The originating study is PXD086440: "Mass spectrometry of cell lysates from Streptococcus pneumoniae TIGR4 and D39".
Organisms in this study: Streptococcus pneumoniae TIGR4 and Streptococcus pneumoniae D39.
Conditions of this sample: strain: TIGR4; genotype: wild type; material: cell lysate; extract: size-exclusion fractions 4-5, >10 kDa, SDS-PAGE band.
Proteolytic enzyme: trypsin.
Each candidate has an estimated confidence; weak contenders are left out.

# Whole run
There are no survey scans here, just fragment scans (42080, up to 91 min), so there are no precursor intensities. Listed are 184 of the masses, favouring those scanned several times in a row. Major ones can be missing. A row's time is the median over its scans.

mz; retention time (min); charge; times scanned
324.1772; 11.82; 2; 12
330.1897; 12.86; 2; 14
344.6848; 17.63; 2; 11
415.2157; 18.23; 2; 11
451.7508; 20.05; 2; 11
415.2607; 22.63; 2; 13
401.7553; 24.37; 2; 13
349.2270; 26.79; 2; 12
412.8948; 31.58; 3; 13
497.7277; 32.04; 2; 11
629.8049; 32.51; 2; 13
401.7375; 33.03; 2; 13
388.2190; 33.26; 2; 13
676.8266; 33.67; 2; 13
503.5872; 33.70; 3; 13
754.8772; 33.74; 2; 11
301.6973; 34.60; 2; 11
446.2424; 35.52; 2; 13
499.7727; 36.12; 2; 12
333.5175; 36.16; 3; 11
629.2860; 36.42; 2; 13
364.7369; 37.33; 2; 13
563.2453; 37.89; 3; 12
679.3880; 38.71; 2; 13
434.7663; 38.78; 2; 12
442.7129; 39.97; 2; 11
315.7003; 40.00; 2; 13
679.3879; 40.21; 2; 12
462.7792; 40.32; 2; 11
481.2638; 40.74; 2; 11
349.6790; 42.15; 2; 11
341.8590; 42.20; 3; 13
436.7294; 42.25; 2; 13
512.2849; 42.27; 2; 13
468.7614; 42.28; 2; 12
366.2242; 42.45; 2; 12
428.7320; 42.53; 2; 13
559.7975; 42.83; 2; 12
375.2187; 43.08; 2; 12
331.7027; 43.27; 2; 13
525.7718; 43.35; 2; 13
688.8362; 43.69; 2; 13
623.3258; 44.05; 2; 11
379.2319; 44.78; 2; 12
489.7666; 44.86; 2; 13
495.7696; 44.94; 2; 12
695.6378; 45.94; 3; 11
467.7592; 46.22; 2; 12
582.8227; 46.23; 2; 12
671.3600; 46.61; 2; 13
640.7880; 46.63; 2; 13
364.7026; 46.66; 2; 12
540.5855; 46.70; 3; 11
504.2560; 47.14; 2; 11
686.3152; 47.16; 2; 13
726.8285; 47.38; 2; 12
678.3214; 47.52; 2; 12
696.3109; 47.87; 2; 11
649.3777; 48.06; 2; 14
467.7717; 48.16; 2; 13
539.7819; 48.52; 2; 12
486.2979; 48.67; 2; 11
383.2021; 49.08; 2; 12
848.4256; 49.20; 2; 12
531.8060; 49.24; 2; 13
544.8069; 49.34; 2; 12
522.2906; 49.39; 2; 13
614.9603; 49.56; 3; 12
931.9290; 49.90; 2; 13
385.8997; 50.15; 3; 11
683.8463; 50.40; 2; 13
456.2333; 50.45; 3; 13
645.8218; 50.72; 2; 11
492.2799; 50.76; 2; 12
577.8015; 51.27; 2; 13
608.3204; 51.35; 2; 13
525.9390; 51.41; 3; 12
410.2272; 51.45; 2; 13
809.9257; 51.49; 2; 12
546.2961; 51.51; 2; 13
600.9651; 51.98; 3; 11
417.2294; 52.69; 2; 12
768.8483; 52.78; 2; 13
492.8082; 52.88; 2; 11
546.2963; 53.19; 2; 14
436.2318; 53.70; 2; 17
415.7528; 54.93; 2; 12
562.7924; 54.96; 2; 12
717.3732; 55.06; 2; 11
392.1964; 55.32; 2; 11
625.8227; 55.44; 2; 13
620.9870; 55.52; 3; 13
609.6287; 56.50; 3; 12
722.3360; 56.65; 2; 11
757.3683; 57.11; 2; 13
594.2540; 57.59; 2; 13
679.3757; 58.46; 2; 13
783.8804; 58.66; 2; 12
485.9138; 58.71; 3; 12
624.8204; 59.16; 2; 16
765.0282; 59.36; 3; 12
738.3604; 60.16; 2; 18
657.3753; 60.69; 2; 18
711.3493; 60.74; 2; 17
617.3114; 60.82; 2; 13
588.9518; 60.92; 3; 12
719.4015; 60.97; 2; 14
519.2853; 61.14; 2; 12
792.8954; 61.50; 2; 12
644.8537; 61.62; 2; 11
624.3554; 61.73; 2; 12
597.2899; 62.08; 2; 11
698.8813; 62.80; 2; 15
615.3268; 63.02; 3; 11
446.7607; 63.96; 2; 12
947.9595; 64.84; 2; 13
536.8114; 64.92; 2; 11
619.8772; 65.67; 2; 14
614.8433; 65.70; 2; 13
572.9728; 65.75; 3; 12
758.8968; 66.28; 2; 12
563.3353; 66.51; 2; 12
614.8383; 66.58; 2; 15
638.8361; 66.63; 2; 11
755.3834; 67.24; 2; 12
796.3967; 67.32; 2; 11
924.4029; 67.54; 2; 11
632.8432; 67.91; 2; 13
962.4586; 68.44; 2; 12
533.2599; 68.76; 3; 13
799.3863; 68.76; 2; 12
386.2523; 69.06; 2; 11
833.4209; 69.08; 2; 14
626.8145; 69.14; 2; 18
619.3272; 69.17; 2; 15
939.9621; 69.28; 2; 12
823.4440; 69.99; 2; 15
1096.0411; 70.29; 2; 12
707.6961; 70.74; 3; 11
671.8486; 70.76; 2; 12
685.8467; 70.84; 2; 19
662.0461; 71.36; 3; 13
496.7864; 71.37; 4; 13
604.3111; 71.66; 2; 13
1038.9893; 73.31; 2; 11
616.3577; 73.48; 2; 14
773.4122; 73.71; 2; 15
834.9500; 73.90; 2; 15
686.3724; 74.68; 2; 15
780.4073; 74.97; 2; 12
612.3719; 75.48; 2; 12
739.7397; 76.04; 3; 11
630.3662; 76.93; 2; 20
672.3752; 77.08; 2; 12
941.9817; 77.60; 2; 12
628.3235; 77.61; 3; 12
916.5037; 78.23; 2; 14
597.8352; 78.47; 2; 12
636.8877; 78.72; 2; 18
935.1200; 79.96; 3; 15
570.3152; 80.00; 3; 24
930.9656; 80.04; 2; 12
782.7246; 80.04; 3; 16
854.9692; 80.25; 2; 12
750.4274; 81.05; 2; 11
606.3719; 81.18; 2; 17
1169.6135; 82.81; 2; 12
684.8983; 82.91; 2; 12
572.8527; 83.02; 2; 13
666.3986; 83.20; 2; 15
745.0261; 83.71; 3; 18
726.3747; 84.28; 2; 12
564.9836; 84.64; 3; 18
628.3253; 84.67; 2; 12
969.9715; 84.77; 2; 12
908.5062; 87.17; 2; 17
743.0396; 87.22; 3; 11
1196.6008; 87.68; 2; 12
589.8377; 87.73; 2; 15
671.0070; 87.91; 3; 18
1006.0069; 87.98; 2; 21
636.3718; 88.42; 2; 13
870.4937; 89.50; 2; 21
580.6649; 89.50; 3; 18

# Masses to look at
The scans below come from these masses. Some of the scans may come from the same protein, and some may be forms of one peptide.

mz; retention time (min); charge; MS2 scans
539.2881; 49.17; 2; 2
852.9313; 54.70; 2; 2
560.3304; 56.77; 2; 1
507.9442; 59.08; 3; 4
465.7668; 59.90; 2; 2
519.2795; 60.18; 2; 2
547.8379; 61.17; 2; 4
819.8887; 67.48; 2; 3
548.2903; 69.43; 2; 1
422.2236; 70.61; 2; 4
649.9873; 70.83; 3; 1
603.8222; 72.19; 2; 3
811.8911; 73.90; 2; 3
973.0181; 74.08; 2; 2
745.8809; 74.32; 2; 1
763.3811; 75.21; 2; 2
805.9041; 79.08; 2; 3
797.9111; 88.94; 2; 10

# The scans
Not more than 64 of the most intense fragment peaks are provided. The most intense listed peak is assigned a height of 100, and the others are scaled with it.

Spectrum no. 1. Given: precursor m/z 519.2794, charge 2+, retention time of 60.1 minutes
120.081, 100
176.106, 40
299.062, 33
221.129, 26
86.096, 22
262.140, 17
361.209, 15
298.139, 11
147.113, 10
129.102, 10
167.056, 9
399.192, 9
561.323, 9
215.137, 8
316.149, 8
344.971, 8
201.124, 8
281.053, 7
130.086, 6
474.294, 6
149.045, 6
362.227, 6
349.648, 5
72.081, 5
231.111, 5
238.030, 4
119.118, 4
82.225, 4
Ranking:
#1 FTDLSIVDK: near certain, 99%
Peak labels:
immonium V: 72.081
immonium L/I: 86.096
immonium F: 120.081
y1-H2O: 129.102
y1-NH3: 130.086
y1: 147.113
LS internal: 201.124
a2: 221.129
b2-H2O: 231.111
y2: 262.140
DLS-H2O internal: 298.139
DLS internal: 316.149
y3: 361.209
y4: 474.294
y5: 561.323

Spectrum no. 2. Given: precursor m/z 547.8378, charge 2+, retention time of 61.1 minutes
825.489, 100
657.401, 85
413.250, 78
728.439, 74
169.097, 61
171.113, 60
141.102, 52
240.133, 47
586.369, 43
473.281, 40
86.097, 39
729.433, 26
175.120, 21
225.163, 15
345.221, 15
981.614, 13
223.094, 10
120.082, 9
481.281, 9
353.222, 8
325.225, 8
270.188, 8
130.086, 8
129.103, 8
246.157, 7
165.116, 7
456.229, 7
Ranking:
#1 IGVPAAIQVAR: near certain, 99%
Peak labels:
immonium L/I: 86.097
PA-CO internal: 141.102
PA internal: 169.097
b2: 171.113
y1: 175.120
PAA internal: 240.133
y2: 246.157
y3: 345.221
y8²⁺: 413.250
y4: 473.281
y5: 586.369
y6: 657.401
y7: 728.439
y8: 825.489

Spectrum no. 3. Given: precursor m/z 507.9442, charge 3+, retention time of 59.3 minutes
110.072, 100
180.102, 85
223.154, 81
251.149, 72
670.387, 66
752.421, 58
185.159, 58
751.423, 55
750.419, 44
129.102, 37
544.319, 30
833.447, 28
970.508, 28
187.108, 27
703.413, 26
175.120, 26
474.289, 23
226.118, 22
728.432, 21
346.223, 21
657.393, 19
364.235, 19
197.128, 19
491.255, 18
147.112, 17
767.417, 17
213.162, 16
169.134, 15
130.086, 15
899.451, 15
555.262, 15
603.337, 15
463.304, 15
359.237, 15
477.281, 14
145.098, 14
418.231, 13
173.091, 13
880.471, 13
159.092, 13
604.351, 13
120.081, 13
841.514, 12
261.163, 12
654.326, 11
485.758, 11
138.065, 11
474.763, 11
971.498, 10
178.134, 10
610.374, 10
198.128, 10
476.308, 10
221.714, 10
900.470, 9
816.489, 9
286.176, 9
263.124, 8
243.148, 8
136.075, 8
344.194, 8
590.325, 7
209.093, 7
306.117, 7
Ranking:
#1 VLNPQHYPVDLAR: near certain, 99%
Peak labels:
immonium H: 110.072
immonium Y: 136.075
y1: 175.120
b2: 213.162
y3: 359.237
y8²⁺: 485.758
y6: 670.387
y7: 833.447
y8: 970.508

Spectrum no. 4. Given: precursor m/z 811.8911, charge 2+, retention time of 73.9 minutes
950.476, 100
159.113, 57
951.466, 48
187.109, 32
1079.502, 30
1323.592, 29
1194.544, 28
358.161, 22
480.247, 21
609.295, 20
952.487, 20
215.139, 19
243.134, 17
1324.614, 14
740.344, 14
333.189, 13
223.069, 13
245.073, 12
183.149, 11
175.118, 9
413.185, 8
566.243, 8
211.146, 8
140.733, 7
Ranking:
#1 SVIEDEPLMEFGTR: near certain, 99%
Peak labels:
a2: 159.113
y1: 175.118
PL-CO internal: 183.149
b2: 187.109
PL internal: 211.146
IE-CO internal: 215.139
IE internal: 243.134
y3: 333.189
IED internal: 358.161
y4: 480.247
y5: 609.295
y6: 740.344
y8: 950.476
y9: 1079.502
y10: 1194.544
y11: 1323.592

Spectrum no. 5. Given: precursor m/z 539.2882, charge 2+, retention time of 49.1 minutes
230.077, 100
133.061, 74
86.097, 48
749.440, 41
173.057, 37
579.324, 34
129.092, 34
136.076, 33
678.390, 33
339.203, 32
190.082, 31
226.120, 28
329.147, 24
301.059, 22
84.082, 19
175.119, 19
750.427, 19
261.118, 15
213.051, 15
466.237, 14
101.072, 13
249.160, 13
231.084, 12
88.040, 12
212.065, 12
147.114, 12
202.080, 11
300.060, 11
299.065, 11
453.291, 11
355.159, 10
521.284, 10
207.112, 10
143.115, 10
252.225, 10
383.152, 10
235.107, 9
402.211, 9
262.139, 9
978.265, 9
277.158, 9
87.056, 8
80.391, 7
Ranking:
#1 DNVAVLYQR: near certain, 99%
Peak labels:
immonium L/I: 86.097
immonium N: 87.056
a1: 88.040
immonium Q: 101.072
immonium Y: 136.076
y1: 175.119
a2: 202.080
b2-H2O: 212.065
b2-NH3: 213.051
b2: 230.077
b3: 329.147
b4-NH3: 383.152
y3: 466.237
y4: 579.324
y5: 678.390
y6: 749.440

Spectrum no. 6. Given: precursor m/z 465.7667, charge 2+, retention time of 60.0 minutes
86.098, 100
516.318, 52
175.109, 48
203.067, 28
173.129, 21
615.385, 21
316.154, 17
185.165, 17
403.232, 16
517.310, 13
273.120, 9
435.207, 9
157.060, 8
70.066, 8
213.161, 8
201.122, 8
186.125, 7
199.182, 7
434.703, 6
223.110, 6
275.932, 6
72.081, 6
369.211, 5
Ranking:
#1 SDLVILDR: near certain, 99%
Peak labels:
immonium V: 72.081
immonium L/I: 86.098
LV-CO internal: 185.165
b2: 203.067
LV internal: 213.161
y2-NH3: 273.120
b3: 316.154
y3: 403.232
y4: 516.318
y5: 615.385

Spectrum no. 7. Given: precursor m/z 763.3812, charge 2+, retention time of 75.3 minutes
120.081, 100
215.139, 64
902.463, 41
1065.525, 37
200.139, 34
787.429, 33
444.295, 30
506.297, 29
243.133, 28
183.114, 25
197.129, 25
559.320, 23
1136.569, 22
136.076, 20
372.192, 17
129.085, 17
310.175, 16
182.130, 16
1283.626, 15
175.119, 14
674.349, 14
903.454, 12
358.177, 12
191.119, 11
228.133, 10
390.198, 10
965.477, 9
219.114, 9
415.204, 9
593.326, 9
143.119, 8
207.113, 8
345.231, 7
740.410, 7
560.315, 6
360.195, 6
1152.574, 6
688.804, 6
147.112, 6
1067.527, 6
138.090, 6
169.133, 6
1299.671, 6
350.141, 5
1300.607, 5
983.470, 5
Ranking:
#1 EIFAYDLDDVAVR: near certain, 99%
Peak labels:
immonium F: 120.081
immonium Y: 136.076
y1: 175.119
FA-CO internal: 191.119
a2: 215.139
FA internal: 219.114
b2: 243.133
y3: 345.231
b3-H2O: 372.192
b3: 390.198
y4: 444.295
y5: 559.320
y6: 674.349
y7: 787.429
y8: 902.463
y9: 1065.525
y10: 1136.569
y11: 1283.626

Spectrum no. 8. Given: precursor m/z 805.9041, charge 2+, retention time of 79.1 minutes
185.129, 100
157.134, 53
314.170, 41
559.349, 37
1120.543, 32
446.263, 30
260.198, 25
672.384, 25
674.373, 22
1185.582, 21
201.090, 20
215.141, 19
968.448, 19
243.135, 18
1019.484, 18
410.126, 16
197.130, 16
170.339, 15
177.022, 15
Ranking:
#1 LAELTDFM(ox)DLGELK: very likely, 90%
Peak labels:
a2: 157.134
b2: 185.129
LT-H2O internal: 197.130
AE internal: 201.090
LT internal: 215.141
EL internal: 243.135
y2: 260.198
b3: 314.170
y4: 446.263
y5: 559.349
y6: 674.373

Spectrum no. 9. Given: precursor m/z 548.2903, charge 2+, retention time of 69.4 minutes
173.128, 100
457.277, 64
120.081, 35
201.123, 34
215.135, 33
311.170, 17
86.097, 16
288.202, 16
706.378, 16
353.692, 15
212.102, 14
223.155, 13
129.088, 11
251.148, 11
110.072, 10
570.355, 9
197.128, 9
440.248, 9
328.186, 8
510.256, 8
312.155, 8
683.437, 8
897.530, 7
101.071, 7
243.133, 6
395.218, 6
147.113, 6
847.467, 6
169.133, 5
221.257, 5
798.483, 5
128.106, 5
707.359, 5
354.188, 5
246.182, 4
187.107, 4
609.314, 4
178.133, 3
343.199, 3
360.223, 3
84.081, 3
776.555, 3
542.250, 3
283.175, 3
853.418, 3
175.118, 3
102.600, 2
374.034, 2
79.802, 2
Ranking:
#1 EIFPVDTFK: near certain, 98%
Peak labels:
immonium K-NH3: 84.081
immonium L/I: 86.097
immonium F: 120.081
y1: 147.113
a2: 215.135
b2: 243.133
PVD internal: 312.155
y6²⁺: 353.692
IFPV internal: 457.277
y4: 510.256
y6: 706.378

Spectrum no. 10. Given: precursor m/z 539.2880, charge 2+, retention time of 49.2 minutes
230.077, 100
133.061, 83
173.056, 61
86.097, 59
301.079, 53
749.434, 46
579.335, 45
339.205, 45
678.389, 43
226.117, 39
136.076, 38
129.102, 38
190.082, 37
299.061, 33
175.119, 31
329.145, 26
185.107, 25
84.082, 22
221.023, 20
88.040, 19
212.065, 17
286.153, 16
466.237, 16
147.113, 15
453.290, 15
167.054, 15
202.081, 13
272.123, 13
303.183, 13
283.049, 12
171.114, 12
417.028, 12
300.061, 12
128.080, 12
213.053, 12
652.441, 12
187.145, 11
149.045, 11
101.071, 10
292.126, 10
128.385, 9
The same precursor as scan 5 and at about the same time. The peaks in common include scan 5's b2, b3, y1, y3, y4, y5 and y6.
Ranking:
#1 DNVAVLYQR: near certain, 99%
Peak labels:
immonium L/I: 86.097
a1: 88.040
immonium Q: 101.071
immonium Y: 136.076
VA internal: 171.114
y1: 175.119
a2: 202.081
b2-H2O: 212.065
b2-NH3: 213.053
b2: 230.077
y2-NH3: 286.153
y2: 303.183
b3: 329.145
y3: 466.237
y4: 579.335
y5: 678.389
y6: 749.434

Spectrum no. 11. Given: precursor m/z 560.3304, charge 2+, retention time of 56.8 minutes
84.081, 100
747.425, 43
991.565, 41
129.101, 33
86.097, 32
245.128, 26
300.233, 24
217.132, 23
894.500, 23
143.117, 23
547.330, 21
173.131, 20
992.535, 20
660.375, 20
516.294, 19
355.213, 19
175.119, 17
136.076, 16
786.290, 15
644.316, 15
Ranking:
#1 KPFSLITASR: near certain, 99%
Peak labels:
immonium K-NH3: 84.081
immonium L/I: 86.097
y1: 175.119
y2-NH3: 245.128
b3-H2O: 355.213
y5: 547.330
y7: 747.425
y8: 894.500
y9: 991.565

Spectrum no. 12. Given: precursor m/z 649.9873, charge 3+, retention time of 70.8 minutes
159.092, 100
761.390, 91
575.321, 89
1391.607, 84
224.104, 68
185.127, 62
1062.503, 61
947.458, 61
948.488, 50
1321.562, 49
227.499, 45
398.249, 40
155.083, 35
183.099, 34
Ranking:
#1 IGTTALAEEDWADNWKK: very likely, 90%
Peak labels:
immonium W: 159.092
AL internal: 185.127
y4: 575.321
y6: 761.390
y7: 947.458
y8: 1062.503
y11: 1391.607

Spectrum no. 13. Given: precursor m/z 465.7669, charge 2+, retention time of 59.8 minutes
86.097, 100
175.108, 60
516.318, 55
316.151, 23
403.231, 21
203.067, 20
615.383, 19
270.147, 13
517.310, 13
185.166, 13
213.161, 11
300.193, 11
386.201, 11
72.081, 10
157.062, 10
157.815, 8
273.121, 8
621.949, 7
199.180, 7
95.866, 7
The same precursor as scan 6 and at about the same time. Recurring here: that scan's b2, b3, y3, y4 and y5.
Ranking:
#1 SDLVILDR: near certain, 99%
Peak labels:
immonium V: 72.081
immonium L/I: 86.097
LV-CO internal: 185.166
b2: 203.067
LV internal: 213.161
y2-NH3: 273.121
b3: 316.151
y3-NH3: 386.201
y3: 403.231
y4: 516.318
y5: 615.383

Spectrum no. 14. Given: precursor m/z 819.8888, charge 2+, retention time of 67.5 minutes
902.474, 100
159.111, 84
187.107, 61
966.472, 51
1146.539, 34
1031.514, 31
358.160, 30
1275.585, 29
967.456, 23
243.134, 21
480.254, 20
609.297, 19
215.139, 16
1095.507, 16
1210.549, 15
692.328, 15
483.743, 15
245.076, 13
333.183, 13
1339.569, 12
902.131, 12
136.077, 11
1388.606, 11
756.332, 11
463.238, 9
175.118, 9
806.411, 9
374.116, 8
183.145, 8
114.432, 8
Compared with scan 4, the neutral mass is about 16.00 Da heavier. Recurring here: scan 4's b2, y1, y3, y4 and y5. Shifted by that mass: scan 4's y6 to 756.332, y8 to 966.472, y9 to 1095.507, y10 to 1210.549, y11 to 1339.569.
Ranking:
#1 SVIEDEPLM(ox)EFGTR: near certain, 99%
Peak labels:
a2: 159.111
y1: 175.118
b2: 187.107
IE-CO internal: 215.139
IE internal: 243.134
ED internal: 245.076
y3: 333.183
IED internal: 358.160
EDE internal: 374.116
y4: 480.254
y8²⁺: 483.743
y5: 609.297
y6-CH4SO: 692.328
y6: 756.332
y8-CH4SO: 902.474
y8: 966.472
y9-CH4SO: 1031.514
y9: 1095.507
y10-CH4SO: 1146.539
y10: 1210.549
y11-CH4SO: 1275.585
y11: 1339.569

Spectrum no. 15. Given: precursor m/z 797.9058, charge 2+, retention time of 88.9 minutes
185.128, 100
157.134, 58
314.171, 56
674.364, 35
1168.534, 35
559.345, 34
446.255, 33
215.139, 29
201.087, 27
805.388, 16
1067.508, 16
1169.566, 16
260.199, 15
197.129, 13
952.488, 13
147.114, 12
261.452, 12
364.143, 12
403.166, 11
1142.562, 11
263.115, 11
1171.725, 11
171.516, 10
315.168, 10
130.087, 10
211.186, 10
Relative to scan 8, the neutral mass is about 16.00 Da lighter. Recurring here: that scan's b2, b3, y2, y4, y5 and y6.
Ranking:
#1 LAELTDFMDLGELK: near certain, 99%
Peak labels:
y1-NH3: 130.087
y1: 147.114
a2: 157.134
b2: 185.128
LT-H2O internal: 197.129
AE internal: 201.087
LT internal: 215.139
y2: 260.199
b3: 314.171
y4: 446.255
y5: 559.345
y6: 674.364
y8: 952.488
y9: 1067.508
y10: 1168.534

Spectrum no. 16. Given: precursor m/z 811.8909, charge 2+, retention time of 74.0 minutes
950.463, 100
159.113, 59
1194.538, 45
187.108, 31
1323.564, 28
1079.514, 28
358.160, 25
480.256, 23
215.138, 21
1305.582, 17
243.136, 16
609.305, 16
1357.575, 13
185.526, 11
The same precursor as scan 4 and at about the same time. Recurring here: that scan's b2, y4, y5, y8, y9, y10 and y11.
Ranking:
#1 SVIEDEPLMEFGTR: near certain, 99%
Peak labels:
a2: 159.113
b2: 187.108
IED internal: 358.160
y4: 480.256
y5: 609.305
y8: 950.463
y9: 1079.514
y10: 1194.538
y11-H2O: 1305.582
y11: 1323.564

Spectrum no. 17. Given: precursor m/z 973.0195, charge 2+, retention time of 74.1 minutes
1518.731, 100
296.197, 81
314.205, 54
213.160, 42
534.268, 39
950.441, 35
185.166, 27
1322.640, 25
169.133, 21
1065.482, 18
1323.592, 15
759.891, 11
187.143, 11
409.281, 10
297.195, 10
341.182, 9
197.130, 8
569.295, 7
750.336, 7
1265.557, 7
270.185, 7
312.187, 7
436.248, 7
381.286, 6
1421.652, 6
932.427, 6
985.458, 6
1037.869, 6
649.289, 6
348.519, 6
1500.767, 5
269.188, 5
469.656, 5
Ranking:
#1 IVTIPVGSIDSLTDSSQGR: near certain, 99%
Peak labels:
PV-CO internal: 169.133
a2: 185.166
PV internal: 197.130
b2: 213.160
b3-H2O: 296.197
b3: 314.205
PVGS internal: 341.182
b4-H2O: 409.281
y5: 534.268
PVGSID internal: 569.295
y6: 649.289
y7: 750.336
y9-H2O: 932.427
y9: 950.441
y10: 1065.482
y13: 1322.640
y15: 1518.731

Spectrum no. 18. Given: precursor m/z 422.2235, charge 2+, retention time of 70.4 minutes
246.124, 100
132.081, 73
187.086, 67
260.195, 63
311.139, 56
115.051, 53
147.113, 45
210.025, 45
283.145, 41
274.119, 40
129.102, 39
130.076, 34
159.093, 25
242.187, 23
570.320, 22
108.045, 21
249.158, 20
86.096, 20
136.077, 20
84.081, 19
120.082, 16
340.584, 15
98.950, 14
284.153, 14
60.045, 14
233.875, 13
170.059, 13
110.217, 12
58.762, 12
Ranking: not identified

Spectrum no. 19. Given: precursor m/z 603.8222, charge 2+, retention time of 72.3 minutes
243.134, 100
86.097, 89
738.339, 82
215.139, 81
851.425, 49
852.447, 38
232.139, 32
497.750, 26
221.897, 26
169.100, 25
Ranking:
#1 ELILTEFEGR: very likely, 90%
Peak labels:
immonium L/I: 86.097
a2: 215.139
y2: 232.139
b2: 243.134
y6: 738.339
y7: 851.425

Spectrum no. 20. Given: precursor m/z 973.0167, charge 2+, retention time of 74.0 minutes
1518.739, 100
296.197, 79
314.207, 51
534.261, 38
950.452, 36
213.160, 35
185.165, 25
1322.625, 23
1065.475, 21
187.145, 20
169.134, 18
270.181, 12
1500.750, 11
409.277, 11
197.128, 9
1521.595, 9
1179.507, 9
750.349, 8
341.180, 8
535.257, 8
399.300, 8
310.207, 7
The same precursor as scan 17 and at about the same time. Recurring here: scan 17's b2, b3, y5, y9, y10, y13 and y15.
Ranking:
#1 IVTIPVGSIDSLTDSSQGR: very likely, 90%
Peak labels:
PV-CO internal: 169.134
a2: 185.165
PV internal: 197.128
b2: 213.160
b3-H2O: 296.197
b3: 314.207
PVGS internal: 341.180
b4-H2O: 409.277
y5: 534.261
y9: 950.452
y10: 1065.475
y13: 1322.625
y15: 1518.739

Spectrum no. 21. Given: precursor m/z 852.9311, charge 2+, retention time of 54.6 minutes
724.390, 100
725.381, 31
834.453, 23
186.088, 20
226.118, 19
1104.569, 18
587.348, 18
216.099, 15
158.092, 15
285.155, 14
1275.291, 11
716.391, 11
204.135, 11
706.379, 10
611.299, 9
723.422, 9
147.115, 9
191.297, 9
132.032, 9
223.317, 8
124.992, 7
Ranking:
#1 NAVTNTPQYEGGVGIGK: very likely, 90%
Peak labels:
y1: 147.115
a2: 158.092
b2: 186.088
y2: 204.135
b3: 285.155
y7: 587.348
y8: 716.391
y11: 1104.569

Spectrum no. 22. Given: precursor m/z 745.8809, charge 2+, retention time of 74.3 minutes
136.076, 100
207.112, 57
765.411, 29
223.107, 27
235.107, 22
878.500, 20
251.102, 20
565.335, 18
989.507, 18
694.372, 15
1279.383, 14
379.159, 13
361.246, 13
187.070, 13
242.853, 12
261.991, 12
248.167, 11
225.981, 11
Ranking:
#1 AYSYQIAEGFLTK: near certain, 99%
Peak labels:
immonium Y: 136.076
EG internal: 187.070
a2: 207.112
YS-CO internal: 223.107
b2: 235.107
YS internal: 251.102
y3: 361.246
SYQ internal: 379.159
y5: 565.335
y6: 694.372
y7: 765.411
y8: 878.500

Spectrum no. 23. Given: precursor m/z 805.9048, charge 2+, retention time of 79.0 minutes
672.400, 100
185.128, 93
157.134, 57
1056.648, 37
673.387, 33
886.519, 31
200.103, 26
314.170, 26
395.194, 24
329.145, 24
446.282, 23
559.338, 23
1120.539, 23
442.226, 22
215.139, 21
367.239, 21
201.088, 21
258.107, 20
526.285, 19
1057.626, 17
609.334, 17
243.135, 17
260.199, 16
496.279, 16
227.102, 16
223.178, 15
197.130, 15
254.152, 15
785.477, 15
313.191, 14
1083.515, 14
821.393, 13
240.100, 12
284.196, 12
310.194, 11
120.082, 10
Same precursor as scan 8 and at about the same time. The peaks in common include that scan's b2, b3, y2 and y5.
Ranking:
#1 LAELTDFM(ox)DLGELK: very likely, 90%
Peak labels:
immonium F: 120.082
a2: 157.134
b2: 185.128
y2: 260.199
b3: 314.170
y5: 559.338
y7: 821.393
y9: 1083.515

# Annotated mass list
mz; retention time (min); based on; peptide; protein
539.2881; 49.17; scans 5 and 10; DNVAVLYQR; gtfA
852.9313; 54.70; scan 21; NAVTNTPQYEGGVGIGK; licD2
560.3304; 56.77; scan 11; KPFSLITASR; gtfA
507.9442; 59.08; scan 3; VLNPQHYPVDLAR; pncB
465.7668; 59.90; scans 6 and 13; SDLVILDR; gtfA
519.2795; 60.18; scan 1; FTDLSIVDK; licD2
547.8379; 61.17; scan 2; IGVPAAIQVAR; pncB
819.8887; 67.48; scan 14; SVIEDEPLM(ox)EFGTR; pncB
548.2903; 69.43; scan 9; EIFPVDTFK; licD2
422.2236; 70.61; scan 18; unassigned; -
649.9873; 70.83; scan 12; IGTTALAEEDWADNWKK; a variant or close relative of prmA
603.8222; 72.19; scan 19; ELILTEFEGR; licD2
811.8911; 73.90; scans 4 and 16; SVIEDEPLMEFGTR; pncB
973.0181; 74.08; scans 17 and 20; IVTIPVGSIDSLTDSSQGR; gtfA
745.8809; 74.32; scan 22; AYSYQIAEGFLTK; gtfA
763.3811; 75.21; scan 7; EIFAYDLDDVAVR; prmA
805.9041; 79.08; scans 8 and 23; LAELTDFM(ox)DLGELK; a variant or close relative of prmA
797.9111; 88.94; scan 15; LAELTDFMDLGELK; a variant or close relative of prmA

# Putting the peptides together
- Scans 1, 9, 19 and 21: 4 peptides of Phosphotransferase LicD2 (licD2, A0A0H2ZMN9). These scans cover residues 126-134, 189-205 and 210-228 of its 269 residues.
- Scans 2, 3, 4, 14 and 16: 3 peptides of Nicotinate phosphoribosyltransferase (pncB, A0A0H2ZM51). These scans cover residues 146-159, 236-246 and 450-462 of its 486 residues.
- Scans 5, 6, 10, 11, 13, 17, 20 and 22: 5 peptides of UDP-N-acetylglucosamine--peptide N-acetylglucosaminyltransferase GtfA subunit (gtfA, A0A0H2URG7). These scans cover residues 156-164, 213-220, 300-328 and 475-487 of its 503 residues.
- Scans 7, 8, 12, 15 and 23: 3 peptides of Ribosomal protein L11 methyltransferase (prmA, Q04J12) or of its close relatives.